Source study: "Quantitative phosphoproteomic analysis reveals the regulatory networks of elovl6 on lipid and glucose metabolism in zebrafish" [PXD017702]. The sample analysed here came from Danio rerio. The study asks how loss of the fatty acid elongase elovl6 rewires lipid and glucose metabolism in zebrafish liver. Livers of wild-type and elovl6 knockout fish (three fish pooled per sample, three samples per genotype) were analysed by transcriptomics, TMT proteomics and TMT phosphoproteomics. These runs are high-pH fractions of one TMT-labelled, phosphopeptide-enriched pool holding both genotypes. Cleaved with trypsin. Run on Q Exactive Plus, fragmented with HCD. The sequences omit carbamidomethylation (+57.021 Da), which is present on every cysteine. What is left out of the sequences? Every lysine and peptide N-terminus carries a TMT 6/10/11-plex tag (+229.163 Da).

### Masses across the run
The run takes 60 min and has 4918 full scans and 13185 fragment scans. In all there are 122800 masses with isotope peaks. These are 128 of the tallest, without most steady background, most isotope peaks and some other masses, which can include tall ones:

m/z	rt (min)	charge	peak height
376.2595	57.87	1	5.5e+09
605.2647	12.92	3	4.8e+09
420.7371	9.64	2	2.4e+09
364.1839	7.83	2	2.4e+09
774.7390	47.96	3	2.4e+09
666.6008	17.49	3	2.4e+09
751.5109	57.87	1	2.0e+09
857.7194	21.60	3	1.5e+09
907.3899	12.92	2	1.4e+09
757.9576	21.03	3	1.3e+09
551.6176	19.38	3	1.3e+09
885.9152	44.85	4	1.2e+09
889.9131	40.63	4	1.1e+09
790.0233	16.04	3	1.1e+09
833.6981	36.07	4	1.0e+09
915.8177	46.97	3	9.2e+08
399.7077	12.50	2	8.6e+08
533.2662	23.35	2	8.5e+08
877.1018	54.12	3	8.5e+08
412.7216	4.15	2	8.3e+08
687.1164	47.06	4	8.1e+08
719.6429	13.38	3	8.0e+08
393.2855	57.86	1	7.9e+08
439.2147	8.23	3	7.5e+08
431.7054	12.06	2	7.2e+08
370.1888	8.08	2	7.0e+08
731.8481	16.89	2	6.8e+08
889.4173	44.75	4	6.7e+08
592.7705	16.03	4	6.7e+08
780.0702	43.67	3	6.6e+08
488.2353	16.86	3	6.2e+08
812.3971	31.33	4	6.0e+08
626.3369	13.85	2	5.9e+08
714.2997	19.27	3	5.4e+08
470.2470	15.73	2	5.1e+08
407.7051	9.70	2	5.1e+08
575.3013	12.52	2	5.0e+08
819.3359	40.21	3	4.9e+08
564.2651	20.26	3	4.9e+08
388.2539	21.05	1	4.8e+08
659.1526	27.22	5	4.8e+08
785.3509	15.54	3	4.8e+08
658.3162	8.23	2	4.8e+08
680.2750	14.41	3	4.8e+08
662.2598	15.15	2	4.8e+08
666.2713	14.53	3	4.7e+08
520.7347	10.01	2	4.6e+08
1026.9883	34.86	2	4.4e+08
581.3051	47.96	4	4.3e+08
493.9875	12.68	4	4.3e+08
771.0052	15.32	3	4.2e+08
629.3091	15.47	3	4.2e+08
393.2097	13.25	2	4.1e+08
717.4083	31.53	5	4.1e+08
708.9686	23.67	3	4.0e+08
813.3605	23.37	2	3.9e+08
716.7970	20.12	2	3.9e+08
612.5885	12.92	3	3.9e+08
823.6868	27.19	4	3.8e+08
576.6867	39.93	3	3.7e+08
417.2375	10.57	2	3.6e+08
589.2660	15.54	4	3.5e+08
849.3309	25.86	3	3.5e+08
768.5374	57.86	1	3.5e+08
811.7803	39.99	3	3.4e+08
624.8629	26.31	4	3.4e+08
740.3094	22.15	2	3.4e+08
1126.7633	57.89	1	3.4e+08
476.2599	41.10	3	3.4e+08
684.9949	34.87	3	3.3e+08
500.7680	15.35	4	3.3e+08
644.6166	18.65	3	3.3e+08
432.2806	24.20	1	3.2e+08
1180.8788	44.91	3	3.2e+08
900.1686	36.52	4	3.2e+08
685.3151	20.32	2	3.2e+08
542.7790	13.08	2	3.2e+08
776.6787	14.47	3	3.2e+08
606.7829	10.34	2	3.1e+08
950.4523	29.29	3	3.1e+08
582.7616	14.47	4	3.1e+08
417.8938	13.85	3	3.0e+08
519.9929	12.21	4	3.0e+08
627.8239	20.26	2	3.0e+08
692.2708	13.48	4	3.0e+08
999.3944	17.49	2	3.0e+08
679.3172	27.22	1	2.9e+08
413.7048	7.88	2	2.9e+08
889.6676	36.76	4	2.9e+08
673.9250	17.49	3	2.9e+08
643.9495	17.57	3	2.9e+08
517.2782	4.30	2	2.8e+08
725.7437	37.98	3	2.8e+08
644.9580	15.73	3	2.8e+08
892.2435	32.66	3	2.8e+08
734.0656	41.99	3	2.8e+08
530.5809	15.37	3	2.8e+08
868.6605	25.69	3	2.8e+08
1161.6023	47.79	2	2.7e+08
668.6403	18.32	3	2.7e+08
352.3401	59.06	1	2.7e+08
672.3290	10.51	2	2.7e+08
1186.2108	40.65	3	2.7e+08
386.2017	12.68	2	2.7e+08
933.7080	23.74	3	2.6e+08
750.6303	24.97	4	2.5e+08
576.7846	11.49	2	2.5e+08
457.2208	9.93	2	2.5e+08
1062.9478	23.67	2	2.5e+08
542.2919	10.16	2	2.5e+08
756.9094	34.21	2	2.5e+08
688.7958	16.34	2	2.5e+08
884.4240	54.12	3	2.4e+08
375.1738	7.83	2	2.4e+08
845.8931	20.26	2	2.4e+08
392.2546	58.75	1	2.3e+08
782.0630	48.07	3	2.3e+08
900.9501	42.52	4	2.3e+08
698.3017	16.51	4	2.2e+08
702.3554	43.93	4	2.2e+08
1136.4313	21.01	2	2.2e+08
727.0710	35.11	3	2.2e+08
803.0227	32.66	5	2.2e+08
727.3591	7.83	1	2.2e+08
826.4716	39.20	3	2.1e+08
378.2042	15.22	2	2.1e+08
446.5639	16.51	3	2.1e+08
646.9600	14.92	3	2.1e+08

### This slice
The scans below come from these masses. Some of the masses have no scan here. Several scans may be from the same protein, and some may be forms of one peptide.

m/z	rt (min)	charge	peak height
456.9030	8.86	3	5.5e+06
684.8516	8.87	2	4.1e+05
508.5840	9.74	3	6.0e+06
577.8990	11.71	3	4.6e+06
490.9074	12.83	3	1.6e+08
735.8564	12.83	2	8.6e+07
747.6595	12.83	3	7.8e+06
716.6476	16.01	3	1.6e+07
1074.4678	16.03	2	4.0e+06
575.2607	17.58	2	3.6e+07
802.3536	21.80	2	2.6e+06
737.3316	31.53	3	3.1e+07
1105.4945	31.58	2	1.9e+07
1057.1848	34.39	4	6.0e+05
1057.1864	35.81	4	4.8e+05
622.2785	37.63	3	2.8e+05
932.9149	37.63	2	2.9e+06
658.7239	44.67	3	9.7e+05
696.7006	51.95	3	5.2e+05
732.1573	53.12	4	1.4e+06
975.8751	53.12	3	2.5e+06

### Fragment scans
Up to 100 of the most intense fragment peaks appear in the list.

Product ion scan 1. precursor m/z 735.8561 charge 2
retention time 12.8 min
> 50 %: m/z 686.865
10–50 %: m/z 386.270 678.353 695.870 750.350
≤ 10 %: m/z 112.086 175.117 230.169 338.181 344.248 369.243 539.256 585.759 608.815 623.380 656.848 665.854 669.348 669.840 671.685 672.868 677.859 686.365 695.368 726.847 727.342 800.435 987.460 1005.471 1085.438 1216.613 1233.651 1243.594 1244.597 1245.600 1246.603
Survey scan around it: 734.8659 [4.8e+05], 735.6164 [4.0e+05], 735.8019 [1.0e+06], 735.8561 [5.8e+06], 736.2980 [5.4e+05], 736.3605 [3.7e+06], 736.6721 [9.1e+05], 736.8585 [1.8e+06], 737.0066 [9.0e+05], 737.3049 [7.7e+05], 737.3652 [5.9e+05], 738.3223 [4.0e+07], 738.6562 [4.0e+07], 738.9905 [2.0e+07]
Peak assignments:
| m/z | ion |
|---|---|
| 175.117 | y1 +R |
| 338.181 | y2 +Y |
| 539.256 | y4 +SN |
| 750.350 | y6 +PN |
| 1085.438 | y9 +PAS[Phospho] |
| 386.270 | b1 +R |
| 987.460 | y9-H3PO4 |
| 623.380 | b4-H3PO4 |
| 686.865 | precursor-H3PO4^2 |
| 726.847 | precursor-H2O^2 |
| 727.342 | precursor-NH3^2 |
| 112.086 | imm R-NH3 |
| 230.169 | tag ion |
Interpretation: RPAS[Phospho]PNSNYR
Match probability: 0.99
Protein: Sperm-associated antigen 7 homolog (spag7, Q7SYJ9)

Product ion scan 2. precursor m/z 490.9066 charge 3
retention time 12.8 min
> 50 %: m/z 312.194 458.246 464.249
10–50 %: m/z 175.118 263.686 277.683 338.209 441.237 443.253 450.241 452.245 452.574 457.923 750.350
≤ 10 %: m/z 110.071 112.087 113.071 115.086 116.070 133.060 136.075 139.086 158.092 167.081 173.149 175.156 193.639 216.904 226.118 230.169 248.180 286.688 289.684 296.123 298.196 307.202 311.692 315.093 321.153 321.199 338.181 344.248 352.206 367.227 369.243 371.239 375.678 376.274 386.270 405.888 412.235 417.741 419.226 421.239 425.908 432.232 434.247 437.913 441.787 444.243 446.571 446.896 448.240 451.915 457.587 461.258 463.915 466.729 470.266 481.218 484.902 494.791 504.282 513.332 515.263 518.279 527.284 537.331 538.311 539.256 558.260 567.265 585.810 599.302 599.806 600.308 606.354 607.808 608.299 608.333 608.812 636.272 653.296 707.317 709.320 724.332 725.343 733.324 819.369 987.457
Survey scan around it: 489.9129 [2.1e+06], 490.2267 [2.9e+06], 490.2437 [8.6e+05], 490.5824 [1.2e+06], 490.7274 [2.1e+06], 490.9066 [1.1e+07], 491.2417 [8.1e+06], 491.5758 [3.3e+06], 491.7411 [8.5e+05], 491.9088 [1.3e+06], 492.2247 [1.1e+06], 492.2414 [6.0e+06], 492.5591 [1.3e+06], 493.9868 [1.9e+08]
Same neutral mass as scan 1, at another charge and at about the same time. Shared peaks include that scan's b1, y1, y2, y4 and y6.
Peak assignments:
| m/z | ion |
|---|---|
| 175.118 | y1 +R |
| 338.181 | y2 +Y |
| 539.256 | y4 +SN |
| 653.296 | y5 +N |
| 750.350 | y6 +P |
| 375.678 | y6^2 |
| 386.270 | b1 +R |
| 193.639 | b1^2 |
| 277.683 | b3^2 +PA |
| 466.729 | b6^2 +S[Phospho]PN |
| 567.265 | b8^2 +SN |
| 158.092 | y1-NH3 |
| 321.153 | y2-NH3 |
| 636.272 | y5-NH3 |
| 733.324 | y6-NH3 |
| 819.369 | y7-H3PO4 |
| 987.457 | y9-H3PO4 |
| 537.331 | b3-NH3 |
| 312.194 | b4-H3PO4^2 |
| 417.741 | b6-H3PO4^2 |
| 461.258 | b7-H3PO4^2 |
| 518.279 | b8-H3PO4^2 |
| 558.260 | b8-H2O^2 |
| 599.806 | b9-H3PO4^2 |
| 458.246 | precursor-H3PO4^3 |
| 484.902 | precursor-H2O^3 |
| 112.087 | imm R-NH3 |
| 136.075 | imm Y |
| 230.169 | tag ion |
| 600.308 | b9-H3PO4^2 13C |
Interpretation: RPAS[Phospho]PNSNYR
Match probability: 0.99
Protein: Sperm-associated antigen 7 homolog (spag7, Q7SYJ9)

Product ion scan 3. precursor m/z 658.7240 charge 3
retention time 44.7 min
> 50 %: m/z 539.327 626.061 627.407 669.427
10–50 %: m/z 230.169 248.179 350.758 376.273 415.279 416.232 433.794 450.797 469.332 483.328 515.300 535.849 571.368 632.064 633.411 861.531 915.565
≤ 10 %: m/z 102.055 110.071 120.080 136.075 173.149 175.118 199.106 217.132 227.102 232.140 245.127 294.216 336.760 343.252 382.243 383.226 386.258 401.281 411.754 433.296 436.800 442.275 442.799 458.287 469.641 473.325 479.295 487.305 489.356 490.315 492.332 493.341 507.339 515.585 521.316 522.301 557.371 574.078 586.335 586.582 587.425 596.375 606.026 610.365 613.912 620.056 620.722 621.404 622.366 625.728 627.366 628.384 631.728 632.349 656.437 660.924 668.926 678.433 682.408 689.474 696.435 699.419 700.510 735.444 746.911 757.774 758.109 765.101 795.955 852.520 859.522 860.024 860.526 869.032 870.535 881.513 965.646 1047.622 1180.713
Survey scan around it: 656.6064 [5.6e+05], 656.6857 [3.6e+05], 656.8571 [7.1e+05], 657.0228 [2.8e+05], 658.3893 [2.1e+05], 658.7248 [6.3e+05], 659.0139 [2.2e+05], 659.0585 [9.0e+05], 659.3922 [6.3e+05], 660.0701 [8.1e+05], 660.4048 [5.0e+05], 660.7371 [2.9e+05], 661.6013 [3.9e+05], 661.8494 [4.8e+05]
Peak assignments:
| m/z | ion |
|---|---|
| 175.118 | y1 +R |
| 232.140 | y2 +G |
| 442.275 | y4 +PL |
| 539.327 | y5 +P |
| 343.252 | b1 +L |
| 700.510 | b2 +K |
| 350.758 | b2^2 |
| 415.279 | b3^2 +E |
| 450.797 | b4^2 +A |
| 507.339 | b5^2 +L |
| 535.849 | b6^2 +G |
| 571.368 | b7^2 +A |
| 522.301 | y5-NH3 |
| 622.366 | y6-H3PO4 |
| 735.444 | y7-H3PO4 |
| 1047.622 | y11-H3PO4 |
| 669.427 | b9-H3PO4^2 |
| 626.061 | precursor-H3PO4^3 |
| 102.055 | imm E |
| 230.169 | tag ion |
Interpretation: LKEALGALT[Phospho]PPLGR
Match probability: 0.99
Protein: Uncharacterized protein ankrd24 isoform X1 (ankrd24, A0A8M9PSG1)

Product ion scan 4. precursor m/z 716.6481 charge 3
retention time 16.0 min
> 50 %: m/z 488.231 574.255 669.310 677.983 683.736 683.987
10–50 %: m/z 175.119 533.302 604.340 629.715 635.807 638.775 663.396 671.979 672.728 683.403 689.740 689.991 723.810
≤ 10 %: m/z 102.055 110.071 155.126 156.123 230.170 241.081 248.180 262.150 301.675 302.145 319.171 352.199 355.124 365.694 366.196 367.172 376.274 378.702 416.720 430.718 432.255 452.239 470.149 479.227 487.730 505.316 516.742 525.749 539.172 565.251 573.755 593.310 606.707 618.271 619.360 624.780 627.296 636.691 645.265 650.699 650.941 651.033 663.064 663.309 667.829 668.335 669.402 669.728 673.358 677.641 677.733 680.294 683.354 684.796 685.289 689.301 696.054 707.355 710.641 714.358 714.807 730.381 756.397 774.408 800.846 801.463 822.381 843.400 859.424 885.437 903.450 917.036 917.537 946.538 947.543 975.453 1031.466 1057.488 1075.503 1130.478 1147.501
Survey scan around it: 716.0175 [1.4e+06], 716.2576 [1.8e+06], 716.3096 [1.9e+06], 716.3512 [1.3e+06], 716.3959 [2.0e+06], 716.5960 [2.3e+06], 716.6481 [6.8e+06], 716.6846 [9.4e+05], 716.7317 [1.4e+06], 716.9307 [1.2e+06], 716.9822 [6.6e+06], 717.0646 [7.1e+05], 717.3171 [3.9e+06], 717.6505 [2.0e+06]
Peak assignments:
| m/z | ion |
|---|---|
| 175.119 | y1 +R |
| 262.150 | y2 +S |
| 319.171 | y3 +G |
| 432.255 | y4 +L |
| 533.302 | y5 +T |
| 604.340 | y6 +A |
| 301.675 | b3^2 +RSE |
| 366.196 | b4^2 +E |
| 430.718 | b5^2 +E |
| 975.453 | b6 +D |
| 488.231 | b6^2 |
| 516.742 | b7^2 +G |
| 1147.501 | b8 +D |
| 574.255 | b8^2 |
| 638.775 | b9^2 +E |
| 689.301 | b10^2 +T |
| 302.145 | y3-NH3 |
| 673.358 | y7-H3PO4 |
| 774.408 | y8-H3PO4 |
| 903.450 | y9-H3PO4 |
| 1075.503 | y11-H3PO4 |
| 714.358 | b4-NH3 |
| 843.400 | b5-NH3 |
| 479.227 | b6-H2O^2 |
| 1130.478 | b8-NH3 |
| 565.251 | b8-H2O^2 |
| 680.294 | b10-H2O^2 |
| 723.810 | b11-H3PO4^2 |
| 683.987 | precursor-H3PO4^3 |
| 710.641 | precursor-H2O^3 |
| 102.055 | imm E |
| 230.170 | tag ion |
Interpretation: RSEEEDGDETS[Phospho]ATLGSR
Match probability: 0.90
Other candidates: RSEEEDGDET[Phospho]SATLGSR (confidence 0.05)
These differ only in where the modification sits.
Protein: Protein tweety homolog 3 (ttyh3b, Q32LT7)

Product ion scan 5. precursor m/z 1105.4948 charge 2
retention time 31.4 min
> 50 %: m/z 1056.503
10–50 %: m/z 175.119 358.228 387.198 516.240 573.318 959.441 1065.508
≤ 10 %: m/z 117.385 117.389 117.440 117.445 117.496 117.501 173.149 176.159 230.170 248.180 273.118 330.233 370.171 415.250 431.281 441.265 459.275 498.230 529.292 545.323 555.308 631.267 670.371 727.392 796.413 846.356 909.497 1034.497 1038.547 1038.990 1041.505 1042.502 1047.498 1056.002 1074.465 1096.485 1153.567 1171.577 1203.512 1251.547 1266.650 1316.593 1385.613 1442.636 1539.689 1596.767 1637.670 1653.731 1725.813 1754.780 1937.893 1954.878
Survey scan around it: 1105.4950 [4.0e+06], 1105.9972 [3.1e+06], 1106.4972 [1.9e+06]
Peak assignments:
| m/z | ion |
|---|---|
| 175.119 | y1 +R |
| 387.198 | y3 +PD |
| 516.240 | y4 +E |
| 631.267 | y5 +D |
| 846.356 | y7 +SQ |
| 959.441 | y8 +L |
| 1074.465 | y9 +D |
| 1203.512 | y10 +E |
| 1316.593 | y11 +L |
| 1637.670 | y14 +PGS[Phospho] |
| 358.228 | b1 +Q |
| 459.275 | b2 +T |
| 573.318 | b3 +N |
| 670.371 | b4 +P |
| 727.392 | b5 +G |
| 1251.547 | b9 |
| 273.118 | y2-NH3 |
| 370.171 | y3-NH3 |
| 498.230 | y4-H2O |
| 1385.613 | y12-H3PO4 |
| 1442.636 | y13-H3PO4 |
| 1539.689 | y14-H3PO4 |
| 1653.731 | y15-H3PO4 |
| 1754.780 | y16-H3PO4 |
| 441.265 | b2-H2O |
| 555.308 | b3-H2O |
| 796.413 | b6-H3PO4 |
| 909.497 | b7-H3PO4 |
| 1038.547 | b8-H3PO4 |
| 1153.567 | b9-H3PO4 |
| 1266.650 | b10-H3PO4 |
| 1596.767 | b13-H3PO4 |
| 1725.813 | b14-H3PO4 |
| 1937.893 | b16-H3PO4 |
| 330.233 | a1 |
| 431.281 | a2 |
| 545.323 | a3 |
| 1056.503 | precursor-H3PO4^2 |
| 1096.485 | precursor-H2O^2 |
| 230.170 | tag ion |
Interpretation: QTNPGS[Phospho]LEDLSQDEPDR
Match probability: 0.99
Protein: Inositol hexakisphosphate and diphosphoinositol-pentakisphosphate kinase 1 isoform X1 (ppip5k1b, A0AC58IY18)

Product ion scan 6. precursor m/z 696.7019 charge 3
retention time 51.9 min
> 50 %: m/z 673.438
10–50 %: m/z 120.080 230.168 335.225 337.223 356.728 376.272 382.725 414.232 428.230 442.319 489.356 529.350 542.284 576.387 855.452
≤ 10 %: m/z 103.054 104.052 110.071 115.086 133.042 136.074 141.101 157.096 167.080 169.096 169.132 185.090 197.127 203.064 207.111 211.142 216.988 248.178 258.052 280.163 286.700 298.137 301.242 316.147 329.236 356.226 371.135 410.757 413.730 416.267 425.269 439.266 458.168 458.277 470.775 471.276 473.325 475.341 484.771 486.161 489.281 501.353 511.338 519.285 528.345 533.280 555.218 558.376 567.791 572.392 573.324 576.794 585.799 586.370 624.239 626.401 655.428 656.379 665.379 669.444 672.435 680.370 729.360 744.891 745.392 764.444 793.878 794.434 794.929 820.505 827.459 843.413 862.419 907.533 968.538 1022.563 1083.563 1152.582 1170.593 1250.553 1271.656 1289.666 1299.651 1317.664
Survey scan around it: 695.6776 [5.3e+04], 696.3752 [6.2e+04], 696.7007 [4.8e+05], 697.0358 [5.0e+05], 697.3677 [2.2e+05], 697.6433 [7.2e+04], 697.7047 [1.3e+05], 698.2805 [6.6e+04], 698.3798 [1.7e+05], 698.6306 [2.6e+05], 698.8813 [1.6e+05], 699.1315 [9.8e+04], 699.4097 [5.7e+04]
Peak assignments:
| m/z | ion |
|---|---|
| 376.272 | y1 +K |
| 489.356 | y2 +L |
| 576.387 | y3 +S |
| 673.438 | y4 +P |
| 337.223 | y4^2 |
| 820.505 | y5 +F |
| 410.757 | y5^2 |
| 907.533 | y6 +S |
| 1022.563 | y7 +D |
| 329.236 | b1 +V |
| 442.319 | b2 +L |
| 529.350 | b3 +S |
| 626.401 | b4 +P |
| 558.376 | y3-H2O |
| 655.428 | y4-H2O |
| 511.338 | b3-H2O |
| 855.452 | b6-H3PO4 |
| 968.538 | b7-H3PO4 |
| 1083.563 | b8-H3PO4 |
| 1170.593 | b9-H3PO4 |
| 1250.553 | b9-H2O |
| 1317.664 | b10-H3PO4 |
| 301.242 | a1 |
| 501.353 | a3 |
| 157.096 | internal SP-CO |
| 167.080 | internal SP-H2O |
| 185.090 | internal SP |
| 203.064 | internal DS |
| 298.137 | internal LDS-H2O |
| 316.147 | internal LDS |
| 120.080 | imm F |
| 133.042 | imm C(cam) |
| 230.168 | tag ion |
Interpretation: VLSPS[Phospho]CLDSFPSLK
Match probability: 0.99
Protein: Glutathione S-transferase (gstp1.2, Q9DDU5)

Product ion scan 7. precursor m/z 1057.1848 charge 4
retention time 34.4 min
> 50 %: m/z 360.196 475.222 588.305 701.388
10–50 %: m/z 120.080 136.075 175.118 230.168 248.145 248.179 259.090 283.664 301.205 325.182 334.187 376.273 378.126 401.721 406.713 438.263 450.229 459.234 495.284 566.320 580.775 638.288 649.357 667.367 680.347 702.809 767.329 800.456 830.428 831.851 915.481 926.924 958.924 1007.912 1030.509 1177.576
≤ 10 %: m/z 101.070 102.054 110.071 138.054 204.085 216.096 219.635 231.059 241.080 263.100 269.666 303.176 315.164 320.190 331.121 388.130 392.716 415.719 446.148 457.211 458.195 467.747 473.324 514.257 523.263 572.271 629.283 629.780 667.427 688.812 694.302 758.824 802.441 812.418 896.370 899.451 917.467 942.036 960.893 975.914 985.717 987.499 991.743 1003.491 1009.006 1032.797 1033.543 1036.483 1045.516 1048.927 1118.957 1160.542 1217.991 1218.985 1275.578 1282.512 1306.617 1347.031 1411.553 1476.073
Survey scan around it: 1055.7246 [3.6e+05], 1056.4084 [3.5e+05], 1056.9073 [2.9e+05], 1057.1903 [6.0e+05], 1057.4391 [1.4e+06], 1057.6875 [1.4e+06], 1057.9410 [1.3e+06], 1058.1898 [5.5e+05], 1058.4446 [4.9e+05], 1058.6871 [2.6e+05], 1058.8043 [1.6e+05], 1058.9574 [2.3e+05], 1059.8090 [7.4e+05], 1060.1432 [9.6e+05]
Peak assignments:
| m/z | ion |
|---|---|
| 175.118 | y1 +R |
| 303.176 | y2 +Q |
| 360.196 | y3 +G |
| 475.222 | y4 +N[Deamidated] |
| 588.305 | y5 +I |
| 701.388 | y6 +I |
| 800.456 | y7 +V |
| 915.481 | y8 +D |
| 1030.509 | y9 +D |
| 1177.576 | y10 +F |
| 1306.617 | y11 +E |
| 1347.031 | y21^2 |
| 1411.553 | y22^2 +E |
| 1476.073 | y23^2 +E |
| 301.205 | b1 +A |
| 438.263 | b2 +H |
| 219.635 | b2^2 |
| 495.284 | b3 +G |
| 248.145 | b3^2 |
| 566.320 | b4 +A |
| 283.664 | b4^2 |
| 667.367 | b5 +T |
| 334.187 | b5^2 |
| 830.428 | b6 +Y |
| 415.719 | b6^2 |
| 917.467 | b7 +S |
| 459.234 | b7^2 |
| 1045.516 | b8 +Q |
| 523.263 | b8^2 |
| 1160.542 | b9 +D |
| 580.775 | b9^2 |
| 1275.578 | b10 +D |
| 638.288 | b10^2 |
| 702.809 | b11^2 +E |
| 767.329 | b12^2 +E |
| 831.851 | b13^2 +E |
| 896.370 | b14^2 +E |
| 960.893 | b15^2 +E |
| 1118.957 | b17^2 +CR |
| 457.211 | y4-H2O |
| 458.195 | y4-NH3 |
| 649.357 | b5-H2O |
| 325.182 | b5-H2O^2 |
| 812.418 | b6-H2O |
| 406.713 | b6-H2O^2 |
| 899.451 | b7-H2O |
| 450.229 | b7-H2O^2 |
| 514.257 | b8-H2O^2 |
| 629.283 | b10-H2O^2 |
| 629.780 | b10-NH3^2 |
| 694.302 | b11-NH3^2 |
| 216.096 | internal SQ |
| 231.059 | internal DD |
| 241.080 | internal EE-H2O |
| 259.090 | internal EE |
| 263.100 | internal FD |
| 331.121 | internal SQD |
| 378.126 | internal FDD |
| 388.130 | internal EEE |
| 446.148 | internal SQDD |
| 101.070 | imm Q |
| 102.054 | imm E |
| 110.071 | imm H |
| 120.080 | imm F |
| 136.075 | imm Y |
| 230.168 | tag ion |
Interpretation: AHGATYSQDDEEEEECRES[Phospho]EEEEFDDVIIN[Deamidated]GQR
Match probability: 0.90
Protein: NF-kappa-B inhibitor beta (nfkbib, B3DJC4)

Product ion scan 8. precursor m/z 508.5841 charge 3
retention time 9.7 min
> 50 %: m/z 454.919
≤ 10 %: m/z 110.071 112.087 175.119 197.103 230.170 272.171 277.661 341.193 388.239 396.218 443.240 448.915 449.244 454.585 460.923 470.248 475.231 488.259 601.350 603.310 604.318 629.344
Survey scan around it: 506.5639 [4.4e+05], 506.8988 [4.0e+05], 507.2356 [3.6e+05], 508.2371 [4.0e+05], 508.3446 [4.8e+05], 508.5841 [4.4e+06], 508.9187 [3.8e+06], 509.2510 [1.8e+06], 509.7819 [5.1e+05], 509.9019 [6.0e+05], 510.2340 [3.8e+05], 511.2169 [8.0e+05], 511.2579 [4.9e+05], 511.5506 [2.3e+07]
Peak assignments:
| m/z | ion |
|---|---|
| 175.119 | y1 +R |
| 475.231 | y5 |
| 112.087 | imm R-NH3 |
| 230.170 | tag ion |
Interpretation: SSADCVSIGGGER
Match probability: 0.55
Protein: NF-kappa-B inhibitor beta (nfkbib, B3DJC4), if the peptide is right

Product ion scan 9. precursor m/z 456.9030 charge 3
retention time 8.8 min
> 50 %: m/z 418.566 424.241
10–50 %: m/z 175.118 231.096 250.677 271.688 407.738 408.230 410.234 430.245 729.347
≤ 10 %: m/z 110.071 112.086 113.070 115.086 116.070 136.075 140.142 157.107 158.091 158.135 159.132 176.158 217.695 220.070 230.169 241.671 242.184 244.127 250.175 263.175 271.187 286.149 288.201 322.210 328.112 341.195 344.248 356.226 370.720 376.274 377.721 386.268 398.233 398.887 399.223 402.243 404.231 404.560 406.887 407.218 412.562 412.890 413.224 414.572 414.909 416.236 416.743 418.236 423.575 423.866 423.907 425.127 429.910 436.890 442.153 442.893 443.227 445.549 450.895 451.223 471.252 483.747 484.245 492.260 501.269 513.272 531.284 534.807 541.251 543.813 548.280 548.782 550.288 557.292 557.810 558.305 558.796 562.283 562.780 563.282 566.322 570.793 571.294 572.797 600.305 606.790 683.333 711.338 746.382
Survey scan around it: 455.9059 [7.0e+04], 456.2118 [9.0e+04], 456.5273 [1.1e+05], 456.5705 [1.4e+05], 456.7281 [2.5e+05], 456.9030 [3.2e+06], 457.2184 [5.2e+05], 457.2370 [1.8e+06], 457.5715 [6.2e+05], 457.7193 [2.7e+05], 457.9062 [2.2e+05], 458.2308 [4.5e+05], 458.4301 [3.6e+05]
Peak assignments:
| m/z | ion |
|---|---|
| 175.118 | y1 +R |
| 288.201 | y2 +L |
| 402.243 | y3 +N |
| 531.284 | y4 +E |
| 386.268 | b1 +R |
| 271.688 | b2^2 +R |
| 541.251 | b6^2 |
| 157.107 | y1-H2O |
| 158.091 | y1-NH3 |
| 513.272 | y4-H2O |
| 600.305 | y5-H3PO4 |
| 729.347 | y6-H3PO4 |
| 443.227 | y7-H3PO4^2 |
| 263.175 | b2-NH3^2 |
| 370.720 | b4-H3PO4^2 |
| 492.260 | b6-H3PO4^2 |
| 424.241 | precursor-H3PO4^3 |
| 450.895 | precursor-H2O^3 |
| 451.223 | precursor-NH3^3 |
| 112.086 | imm R-NH3 |
| 230.169 | tag ion |
Interpretation: RRES[Phospho]ENLR
Match probability: 0.99
Protein: Complement C3a.1 isoform X1 (c3a.1, A0AC58G9Y0)

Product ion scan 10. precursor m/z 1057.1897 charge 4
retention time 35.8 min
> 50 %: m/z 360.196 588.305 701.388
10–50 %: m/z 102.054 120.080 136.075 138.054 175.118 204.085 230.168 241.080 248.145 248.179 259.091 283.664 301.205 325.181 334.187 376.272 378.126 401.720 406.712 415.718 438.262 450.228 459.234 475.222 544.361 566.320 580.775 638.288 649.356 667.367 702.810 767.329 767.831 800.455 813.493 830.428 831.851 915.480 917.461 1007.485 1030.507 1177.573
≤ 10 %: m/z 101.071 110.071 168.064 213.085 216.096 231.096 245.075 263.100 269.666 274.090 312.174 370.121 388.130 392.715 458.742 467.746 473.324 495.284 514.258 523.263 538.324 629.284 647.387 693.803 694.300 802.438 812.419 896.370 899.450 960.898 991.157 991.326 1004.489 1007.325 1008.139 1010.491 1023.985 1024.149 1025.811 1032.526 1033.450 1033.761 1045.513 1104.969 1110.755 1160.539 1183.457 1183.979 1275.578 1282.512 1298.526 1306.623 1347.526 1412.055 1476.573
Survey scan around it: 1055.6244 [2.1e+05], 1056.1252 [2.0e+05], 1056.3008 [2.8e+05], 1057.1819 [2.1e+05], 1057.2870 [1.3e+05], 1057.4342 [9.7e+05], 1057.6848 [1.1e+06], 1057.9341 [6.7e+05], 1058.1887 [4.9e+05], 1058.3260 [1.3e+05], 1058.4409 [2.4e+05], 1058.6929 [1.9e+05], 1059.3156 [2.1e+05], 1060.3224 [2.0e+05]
The same precursor as scan 7. Shared peaks include that scan's y4, y5, y6, y7, y8, y9, y10 and y11.
Peak assignments:
| m/z | ion |
|---|---|
| 175.118 | y1 +R |
| 360.196 | y3 +GQ |
| 475.222 | y4 +N[Deamidated] |
| 588.305 | y5 +I |
| 701.388 | y6 +I |
| 800.455 | y7 +V |
| 915.480 | y8 +D |
| 1030.507 | y9 +D |
| 1177.573 | y10 +F |
| 1306.623 | y11 +E |
| 301.205 | b1 +A |
| 438.262 | b2 +H |
| 495.284 | b3 +G |
| 248.145 | b3^2 |
| 566.320 | b4 +A |
| 283.664 | b4^2 |
| 667.367 | b5 +T |
| 334.187 | b5^2 |
| 830.428 | b6 +Y |
| 415.718 | b6^2 |
| 917.461 | b7 +S |
| 459.234 | b7^2 |
| 1045.513 | b8 +Q |
| 523.263 | b8^2 |
| 1160.539 | b9 +D |
| 580.775 | b9^2 |
| 1275.578 | b10 +D |
| 638.288 | b10^2 |
| 702.810 | b11^2 +E |
| 767.329 | b12^2 +E |
| 831.851 | b13^2 +E |
| 896.370 | b14^2 +E |
| 960.898 | b15^2 +E |
| 649.356 | b5-H2O |
| 325.181 | b5-H2O^2 |
| 812.419 | b6-H2O |
| 406.712 | b6-H2O^2 |
| 899.450 | b7-H2O |
| 450.228 | b7-H2O^2 |
| 514.258 | b8-H2O^2 |
| 629.284 | b10-H2O^2 |
| 693.803 | b11-H2O^2 |
| 694.300 | b11-NH3^2 |
| 538.324 | a4 |
| 802.438 | a6 |
| 216.096 | internal SQ |
| 231.096 | internal EE-CO |
| 241.080 | internal EE-H2O |
| 245.075 | internal DE |
| 259.091 | internal EE |
| 263.100 | internal FD |
| 370.121 | internal EEE-H2O |
| 378.126 | internal FDD |
| 388.130 | internal EEE |
| 101.071 | imm Q |
| 102.054 | imm E |
| 110.071 | imm H |
| 120.080 | imm F |
| 136.075 | imm Y |
| 230.168 | tag ion |
| 767.831 | b12^2 13C |
Interpretation: AHGATYSQDDEEEEECRES[Phospho]EEEEFDDVIIN[Deamidated]GQR
Match probability: 0.90
Protein: NF-kappa-B inhibitor beta (nfkbib, B3DJC4)

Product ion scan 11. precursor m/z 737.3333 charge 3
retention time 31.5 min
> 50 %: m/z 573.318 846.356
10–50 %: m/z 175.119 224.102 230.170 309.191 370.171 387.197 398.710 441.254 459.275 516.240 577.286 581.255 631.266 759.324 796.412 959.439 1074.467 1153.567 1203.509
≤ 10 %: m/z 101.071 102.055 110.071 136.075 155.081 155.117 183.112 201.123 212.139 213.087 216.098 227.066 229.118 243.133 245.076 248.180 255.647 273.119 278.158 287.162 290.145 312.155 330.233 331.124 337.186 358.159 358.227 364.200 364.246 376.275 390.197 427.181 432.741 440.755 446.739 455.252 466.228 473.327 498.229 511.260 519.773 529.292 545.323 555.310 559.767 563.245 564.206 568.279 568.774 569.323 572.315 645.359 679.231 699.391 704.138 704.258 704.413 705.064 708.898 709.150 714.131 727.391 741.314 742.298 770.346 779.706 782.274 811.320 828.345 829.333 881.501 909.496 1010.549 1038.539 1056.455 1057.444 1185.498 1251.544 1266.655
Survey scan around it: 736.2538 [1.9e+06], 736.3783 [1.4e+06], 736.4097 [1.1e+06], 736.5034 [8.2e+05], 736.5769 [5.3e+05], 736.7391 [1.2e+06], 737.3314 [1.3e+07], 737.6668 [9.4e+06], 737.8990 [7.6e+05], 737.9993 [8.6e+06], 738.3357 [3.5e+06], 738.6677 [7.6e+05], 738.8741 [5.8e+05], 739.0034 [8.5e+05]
Same neutral mass as scan 5, in a different charge state and at about the same time. Recurring here: scan 5's y1, y3, y4, y5, y7, y8, y9 and y10.
Peak assignments:
| m/z | ion |
|---|---|
| 175.119 | y1 +R |
| 290.145 | y2 +D |
| 387.197 | y3 +P |
| 516.240 | y4 +E |
| 631.266 | y5 +D |
| 759.324 | y6 +Q |
| 846.356 | y7 +S |
| 959.439 | y8 +L |
| 1074.467 | y9 +D |
| 1203.509 | y10 +E |
| 742.298 | y12^2 +S[Phospho]L |
| 358.227 | b1 +Q |
| 459.275 | b2 +T |
| 573.318 | b3 +N |
| 727.391 | b5 +PG |
| 1251.544 | b9 |
| 273.119 | y2-NH3 |
| 370.171 | y3-NH3 |
| 498.229 | y4-H2O |
| 741.314 | y6-H2O |
| 828.345 | y7-H2O |
| 829.333 | y7-NH3 |
| 1056.455 | y9-H2O |
| 1057.444 | y9-NH3 |
| 1185.498 | y10-H2O |
| 770.346 | y14-H3PO4^2 |
| 555.310 | b3-H2O |
| 796.412 | b6-H3PO4 |
| 909.496 | b7-H3PO4 |
| 1038.539 | b8-H3PO4 |
| 1153.567 | b9-H3PO4 |
| 1266.655 | b10-H3PO4 |
| 330.233 | a1 |
| 545.323 | a3 |
| 699.391 | a5 |
| 155.081 | internal PG |
| 183.112 | internal LS-H2O |
| 201.123 | internal LS |
| 213.087 | internal PD |
| 216.098 | internal TN |
| 227.066 | internal ED-H2O |
| 229.118 | internal DL |
| 243.133 | internal LE |
| 245.076 | internal ED |
| 331.124 | internal SQD |
| 358.159 | internal LED |
| 564.206 | internal PGS[Phospho]LE |
| 679.231 | internal PGS[Phospho]LED |
| 101.071 | imm Q |
| 102.055 | imm E |
| 230.170 | tag ion |
Interpretation: QTNPGS[Phospho]LEDLSQDEPDR
Match probability: 0.99
Protein: Inositol hexakisphosphate and diphosphoinositol-pentakisphosphate kinase 1 isoform X1 (ppip5k1b, A0AC58IY18)

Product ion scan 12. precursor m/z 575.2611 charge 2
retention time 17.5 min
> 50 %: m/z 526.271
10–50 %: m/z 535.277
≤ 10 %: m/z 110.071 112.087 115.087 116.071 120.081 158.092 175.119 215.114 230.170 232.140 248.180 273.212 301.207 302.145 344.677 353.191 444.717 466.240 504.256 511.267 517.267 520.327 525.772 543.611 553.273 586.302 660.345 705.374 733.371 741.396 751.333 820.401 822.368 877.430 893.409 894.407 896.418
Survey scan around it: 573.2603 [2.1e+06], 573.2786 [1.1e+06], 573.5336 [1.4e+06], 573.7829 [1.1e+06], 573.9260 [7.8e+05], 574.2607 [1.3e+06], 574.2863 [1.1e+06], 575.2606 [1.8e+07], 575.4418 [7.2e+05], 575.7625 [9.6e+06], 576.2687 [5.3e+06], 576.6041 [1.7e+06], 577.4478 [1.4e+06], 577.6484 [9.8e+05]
Peak assignments:
| m/z | ion |
|---|---|
| 175.119 | y1 +R |
| 232.140 | y2 +G |
| 466.240 | y4 +FS |
| 553.273 | y5 +S |
| 301.207 | b1 +A |
| 158.092 | y1-NH3 |
| 215.114 | y2-NH3 |
| 302.145 | y3-NH3 |
| 751.333 | y7-H3PO4 |
| 586.302 | b4-H3PO4 |
| 733.371 | b5-H3PO4 |
| 820.401 | b6-H3PO4 |
| 877.430 | b7-H3PO4 |
| 273.212 | a1 |
| 526.271 | precursor-H3PO4^2 |
| 112.087 | imm R-NH3 |
| 120.081 | imm F |
| 230.170 | tag ion |
Interpretation: AT[Phospho]DSFSGR
Match probability: 0.90
Other candidates: ATDS[Phospho]FSGR (confidence 0.10)
These differ only in where the modification sits.
Protein: non-specific serine/threonine protein kinase (mknk2b, Q803R1)

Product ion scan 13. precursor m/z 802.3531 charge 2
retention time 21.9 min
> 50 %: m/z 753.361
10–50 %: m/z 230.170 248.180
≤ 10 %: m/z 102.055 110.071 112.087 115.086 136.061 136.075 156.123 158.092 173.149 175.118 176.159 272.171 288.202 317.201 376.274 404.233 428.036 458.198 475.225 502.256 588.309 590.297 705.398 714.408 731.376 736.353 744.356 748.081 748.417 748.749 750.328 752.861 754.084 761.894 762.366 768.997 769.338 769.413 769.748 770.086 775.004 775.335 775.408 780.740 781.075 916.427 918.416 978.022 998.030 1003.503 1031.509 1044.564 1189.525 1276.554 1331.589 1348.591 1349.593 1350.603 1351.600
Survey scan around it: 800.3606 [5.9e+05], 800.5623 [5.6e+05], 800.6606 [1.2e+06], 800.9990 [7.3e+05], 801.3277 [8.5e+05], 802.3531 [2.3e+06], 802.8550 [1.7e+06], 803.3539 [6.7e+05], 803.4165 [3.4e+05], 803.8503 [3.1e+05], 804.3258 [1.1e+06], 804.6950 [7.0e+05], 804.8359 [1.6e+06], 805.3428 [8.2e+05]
Peak assignments:
| m/z | ion |
|---|---|
| 175.118 | y1 +R |
| 475.225 | y5 |
| 588.309 | y6 +I |
| 317.201 | b1 +S |
| 404.233 | b2 +S |
| 590.297 | b4 +AD |
| 750.328 | b5 +C |
| 158.092 | y1-NH3 |
| 458.198 | y5-NH3 |
| 916.427 | y9-H3PO4 |
| 1189.525 | y12-H3PO4 |
| 918.416 | b7-H3PO4 |
| 1031.509 | b8-H3PO4 |
| 753.361 | precursor-H3PO4^2 |
| 102.055 | imm E |
| 112.087 | imm R-NH3 |
| 230.170 | tag ion |
Interpretation: SSADCVS[Phospho]IGGGER
Match probability: 0.99
Protein: NF-kappa-B inhibitor beta (nfkbib, B3DJC4)

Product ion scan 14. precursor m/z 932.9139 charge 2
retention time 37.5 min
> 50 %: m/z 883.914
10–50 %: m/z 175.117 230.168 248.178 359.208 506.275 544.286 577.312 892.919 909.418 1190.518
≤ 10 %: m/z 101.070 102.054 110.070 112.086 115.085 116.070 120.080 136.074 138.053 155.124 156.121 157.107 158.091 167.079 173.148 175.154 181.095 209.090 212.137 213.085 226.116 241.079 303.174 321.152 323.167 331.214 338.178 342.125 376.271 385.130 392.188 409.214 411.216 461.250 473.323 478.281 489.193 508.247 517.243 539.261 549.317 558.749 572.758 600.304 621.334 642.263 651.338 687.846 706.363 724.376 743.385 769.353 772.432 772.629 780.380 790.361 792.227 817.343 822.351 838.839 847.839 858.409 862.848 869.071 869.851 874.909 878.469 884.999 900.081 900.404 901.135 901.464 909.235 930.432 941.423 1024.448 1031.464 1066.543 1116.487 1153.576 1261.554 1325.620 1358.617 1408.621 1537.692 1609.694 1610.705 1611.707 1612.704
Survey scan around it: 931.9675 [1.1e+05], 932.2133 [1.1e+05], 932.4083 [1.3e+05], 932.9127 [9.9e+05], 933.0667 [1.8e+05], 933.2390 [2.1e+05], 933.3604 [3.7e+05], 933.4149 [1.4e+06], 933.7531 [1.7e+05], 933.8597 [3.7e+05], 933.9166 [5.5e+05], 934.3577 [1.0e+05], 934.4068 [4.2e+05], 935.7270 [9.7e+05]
Peak assignments:
| m/z | ion |
|---|---|
| 175.117 | y1 +R |
| 338.178 | y2 +Y |
| 409.214 | y3 +A |
| 651.338 | y5 +LE |
| 780.380 | y6 +E |
| 909.418 | y7 +E |
| 1024.448 | y8 +D |
| 359.208 | b1 +E |
| 506.275 | b2 +F |
| 577.312 | b3 +A |
| 157.107 | y1-H2O |
| 158.091 | y1-NH3 |
| 321.152 | y2-NH3 |
| 392.188 | y3-NH3 |
| 1190.518 | y10-H3PO4 |
| 1261.554 | y11-H3PO4 |
| 1408.621 | y12-H3PO4 |
| 743.385 | b5-H3PO4 |
| 858.409 | b6-H3PO4 |
| 1116.487 | b8-H3PO4 |
| 1358.617 | b10-H3PO4 |
| 331.214 | a1 |
| 478.281 | a2 |
| 549.317 | a3 |
| 883.914 | precursor-H3PO4^2 |
| 102.054 | imm E |
| 112.086 | imm R-NH3 |
| 120.080 | imm F |
| 136.074 | imm Y |
| 230.168 | tag ion |
Interpretation: EFAPS[Phospho]DEELEAYR
Match probability: 0.99
Protein: Sperm-associated antigen 7 homolog (spag7, Q7SYJ9)

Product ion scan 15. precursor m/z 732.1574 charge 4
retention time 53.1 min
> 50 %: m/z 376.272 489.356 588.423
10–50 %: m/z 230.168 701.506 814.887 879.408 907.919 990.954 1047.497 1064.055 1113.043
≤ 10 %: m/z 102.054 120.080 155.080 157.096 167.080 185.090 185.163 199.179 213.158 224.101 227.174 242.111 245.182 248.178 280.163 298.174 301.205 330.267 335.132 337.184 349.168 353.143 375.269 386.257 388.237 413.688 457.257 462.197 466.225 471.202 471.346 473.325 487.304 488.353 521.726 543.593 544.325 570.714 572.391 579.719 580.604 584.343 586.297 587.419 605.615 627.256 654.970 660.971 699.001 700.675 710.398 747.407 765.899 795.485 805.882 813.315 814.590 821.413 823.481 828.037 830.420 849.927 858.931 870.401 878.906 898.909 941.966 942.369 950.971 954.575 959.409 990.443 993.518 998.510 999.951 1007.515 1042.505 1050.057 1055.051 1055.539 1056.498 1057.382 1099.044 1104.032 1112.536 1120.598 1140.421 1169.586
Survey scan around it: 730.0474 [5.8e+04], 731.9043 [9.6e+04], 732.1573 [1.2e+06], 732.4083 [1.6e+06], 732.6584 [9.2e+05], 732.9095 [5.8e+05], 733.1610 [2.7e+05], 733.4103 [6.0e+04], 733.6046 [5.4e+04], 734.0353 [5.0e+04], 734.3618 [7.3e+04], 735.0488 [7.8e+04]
Peak assignments:
| m/z | ion |
|---|---|
| 376.272 | y1 +K |
| 489.356 | y2 +L |
| 245.182 | y2^2 |
| 588.423 | y3 +V |
| 701.506 | y4 +L |
| 814.590 | y5 +L |
| 828.037 | y11^2 |
| 301.205 | b1 +A |
| 388.237 | b2 +S |
| 813.315 | b5 +S[Phospho]EE |
| 1057.382 | b7 +ED |
| 814.887 | b10^2 +TLK |
| 879.408 | b11^2 +E |
| 907.919 | b12^2 +G |
| 999.951 | b14^2 +PS |
| 1056.498 | b15^2 +L |
| 1113.043 | b16^2 +L |
| 1169.586 | b17^2 +L |
| 471.346 | y2-H2O |
| 457.257 | b3-H3PO4 |
| 586.297 | b4-H3PO4 |
| 959.409 | b7-H3PO4 |
| 1140.421 | b8-H2O |
| 765.899 | b10-H3PO4^2 |
| 805.882 | b10-H2O^2 |
| 830.420 | b11-H3PO4^2 |
| 870.401 | b11-H2O^2 |
| 858.931 | b12-H3PO4^2 |
| 898.909 | b12-H2O^2 |
| 950.971 | b14-H3PO4^2 |
| 990.954 | b14-H2O^2 |
| 1007.515 | b15-H3PO4^2 |
| 1047.497 | b15-H2O^2 |
| 1064.055 | b16-H3PO4^2 |
| 1104.032 | b16-H2O^2 |
| 1120.598 | b17-H3PO4^2 |
| 155.080 | internal GP |
| 157.096 | internal PS-CO |
| 167.080 | internal PS-H2O |
| 185.090 | internal PS |
| 185.163 | internal LV-CO |
| 199.179 | internal LL-CO |
| 213.158 | internal LV |
| 224.101 | internal GPS-H2O |
| 227.174 | internal LL |
| 242.111 | internal GPS |
| 280.163 | internal PSL-H2O |
| 298.174 | internal PSL |
| 487.304 | internal KE |
| 544.325 | internal KEG |
| 572.391 | internal TLK |
| 102.054 | imm E |
| 230.168 | tag ion |
Interpretation: ASS[Phospho]EEEDTLKEGPSLLLVLK
Match probability: 0.90
Other candidates: AS[Phospho]SEEEDTLKEGPSLLLVLK (confidence 0.05)
These differ only in where the modification sits.
Protein: Inositol hexakisphosphate and diphosphoinositol-pentakisphosphate kinase 1 isoform X1 (ppip5k1b, A0AC58IY18)

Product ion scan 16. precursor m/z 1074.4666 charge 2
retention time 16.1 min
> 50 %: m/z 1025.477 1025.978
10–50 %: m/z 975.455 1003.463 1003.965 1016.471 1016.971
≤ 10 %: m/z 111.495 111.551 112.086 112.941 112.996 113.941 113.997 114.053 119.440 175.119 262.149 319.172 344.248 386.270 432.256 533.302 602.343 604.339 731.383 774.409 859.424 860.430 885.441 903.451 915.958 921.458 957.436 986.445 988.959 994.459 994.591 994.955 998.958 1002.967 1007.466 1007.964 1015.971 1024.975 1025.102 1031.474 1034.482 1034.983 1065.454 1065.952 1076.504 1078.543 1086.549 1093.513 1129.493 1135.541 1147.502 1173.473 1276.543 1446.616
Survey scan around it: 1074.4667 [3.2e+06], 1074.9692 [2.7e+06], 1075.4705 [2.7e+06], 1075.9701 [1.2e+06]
The same neutral mass as scan 4, at another charge and at about the same time. Shared peaks include that scan's b6, b8, y1, y2, y3, y4, y5 and y6.
Peak assignments:
| m/z | ion |
|---|---|
| 175.119 | y1 +R |
| 262.149 | y2 +S |
| 319.172 | y3 +G |
| 432.256 | y4 +L |
| 533.302 | y5 +T |
| 604.339 | y6 +A |
| 1173.473 | y11 |
| 386.270 | b1 +R |
| 602.343 | b3 +SE |
| 731.383 | b4 +E |
| 860.430 | b5 +E |
| 975.455 | b6 +D |
| 1147.502 | b8 +GD |
| 1276.543 | b9 +E |
| 774.409 | y8-H3PO4 |
| 903.451 | y9-H3PO4 |
| 957.436 | b6-H2O |
| 1129.493 | b8-H2O |
| 1446.616 | b11-H3PO4 |
| 1025.477 | precursor-H3PO4^2 |
| 1065.454 | precursor-H2O^2 |
| 1065.952 | precursor-NH3^2 |
| 112.086 | imm R-NH3 |
| 1025.978 | precursor-H3PO4^2 13C |
Interpretation: RSEEEDGDETS[Phospho]ATLGSR
Match probability: 0.70
Other candidates: RSEEEDGDET[Phospho]SATLGSR (confidence 0.25)
These differ only in where the modification sits.
Protein: Protein tweety homolog 3 (ttyh3b, Q32LT7)

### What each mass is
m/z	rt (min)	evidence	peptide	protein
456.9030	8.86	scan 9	RRES[Phospho]ENLR	c3a.1
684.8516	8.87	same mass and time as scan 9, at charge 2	RRES[Phospho]ENLR	c3a.1
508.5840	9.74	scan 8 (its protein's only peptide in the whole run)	SSADCVSIGGGER (uncertain)	nfkbib, if the peptide is right (rests on one peptide)
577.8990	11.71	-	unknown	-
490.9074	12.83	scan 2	RPAS[Phospho]PNSNYR	spag7
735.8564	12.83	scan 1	RPAS[Phospho]PNSNYR	spag7
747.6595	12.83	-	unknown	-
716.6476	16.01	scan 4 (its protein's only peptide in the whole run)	RSEEEDGDETS[Phospho]ATLGSR (site uncertain)	ttyh3b (rests on one peptide)
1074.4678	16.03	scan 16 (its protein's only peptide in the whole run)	RSEEEDGDETS[Phospho]ATLGSR (site uncertain)	ttyh3b (rests on one peptide)
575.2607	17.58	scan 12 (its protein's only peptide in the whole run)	AT[Phospho]DSFSGR (site uncertain)	mknk2b (rests on one peptide)
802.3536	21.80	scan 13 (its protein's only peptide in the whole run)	SSADCVS[Phospho]IGGGER	nfkbib (rests on one peptide)
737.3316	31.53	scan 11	QTNPGS[Phospho]LEDLSQDEPDR	ppip5k1b
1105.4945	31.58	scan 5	QTNPGS[Phospho]LEDLSQDEPDR	ppip5k1b
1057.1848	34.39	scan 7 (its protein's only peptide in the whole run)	AHGATYSQDDEEEEECRES[Phospho]EEEEFDDVIIN[Deamidated]GQR	nfkbib (rests on one peptide)
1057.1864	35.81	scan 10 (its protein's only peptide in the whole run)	AHGATYSQDDEEEEECRES[Phospho]EEEEFDDVIIN[Deamidated]GQR	nfkbib (rests on one peptide)
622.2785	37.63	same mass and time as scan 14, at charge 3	EFAPS[Phospho]DEELEAYR	spag7
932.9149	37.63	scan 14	EFAPS[Phospho]DEELEAYR	spag7
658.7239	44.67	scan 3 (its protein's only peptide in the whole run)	LKEALGALT[Phospho]PPLGR	ankrd24 (rests on one peptide)
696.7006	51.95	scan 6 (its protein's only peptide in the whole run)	VLSPS[Phospho]CLDSFPSLK	gstp1.2 (rests on one peptide)
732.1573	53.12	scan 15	ASS[Phospho]EEEDTLKEGPSLLLVLK (site uncertain)	ppip5k1b
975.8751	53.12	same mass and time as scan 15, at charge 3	ASS[Phospho]EEEDTLKEGPSLLLVLK (site uncertain)	ppip5k1b

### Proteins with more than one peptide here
- Scans 1, 2 and 14: 2 peptides of Sperm-associated antigen 7 homolog (spag7, Q7SYJ9). These scans cover residues 110-122 and 155-164 of its 230 residues.
- Scans 5, 11 and 15: 2 peptides of Inositol hexakisphosphate and diphosphoinositol-pentakisphosphate kinase 1 isoform X1 (ppip5k1b, A0AC58IY18). These scans cover residues 510-529 and 945-961 of its 1187 residues.
- Scans 7, 10 and 13: 2 peptides of NF-kappa-B inhibitor beta (nfkbib, B3DJC4). These scans cover residues 88-100 and 360-392 of its 394 residues. Scan 8 may belong here too.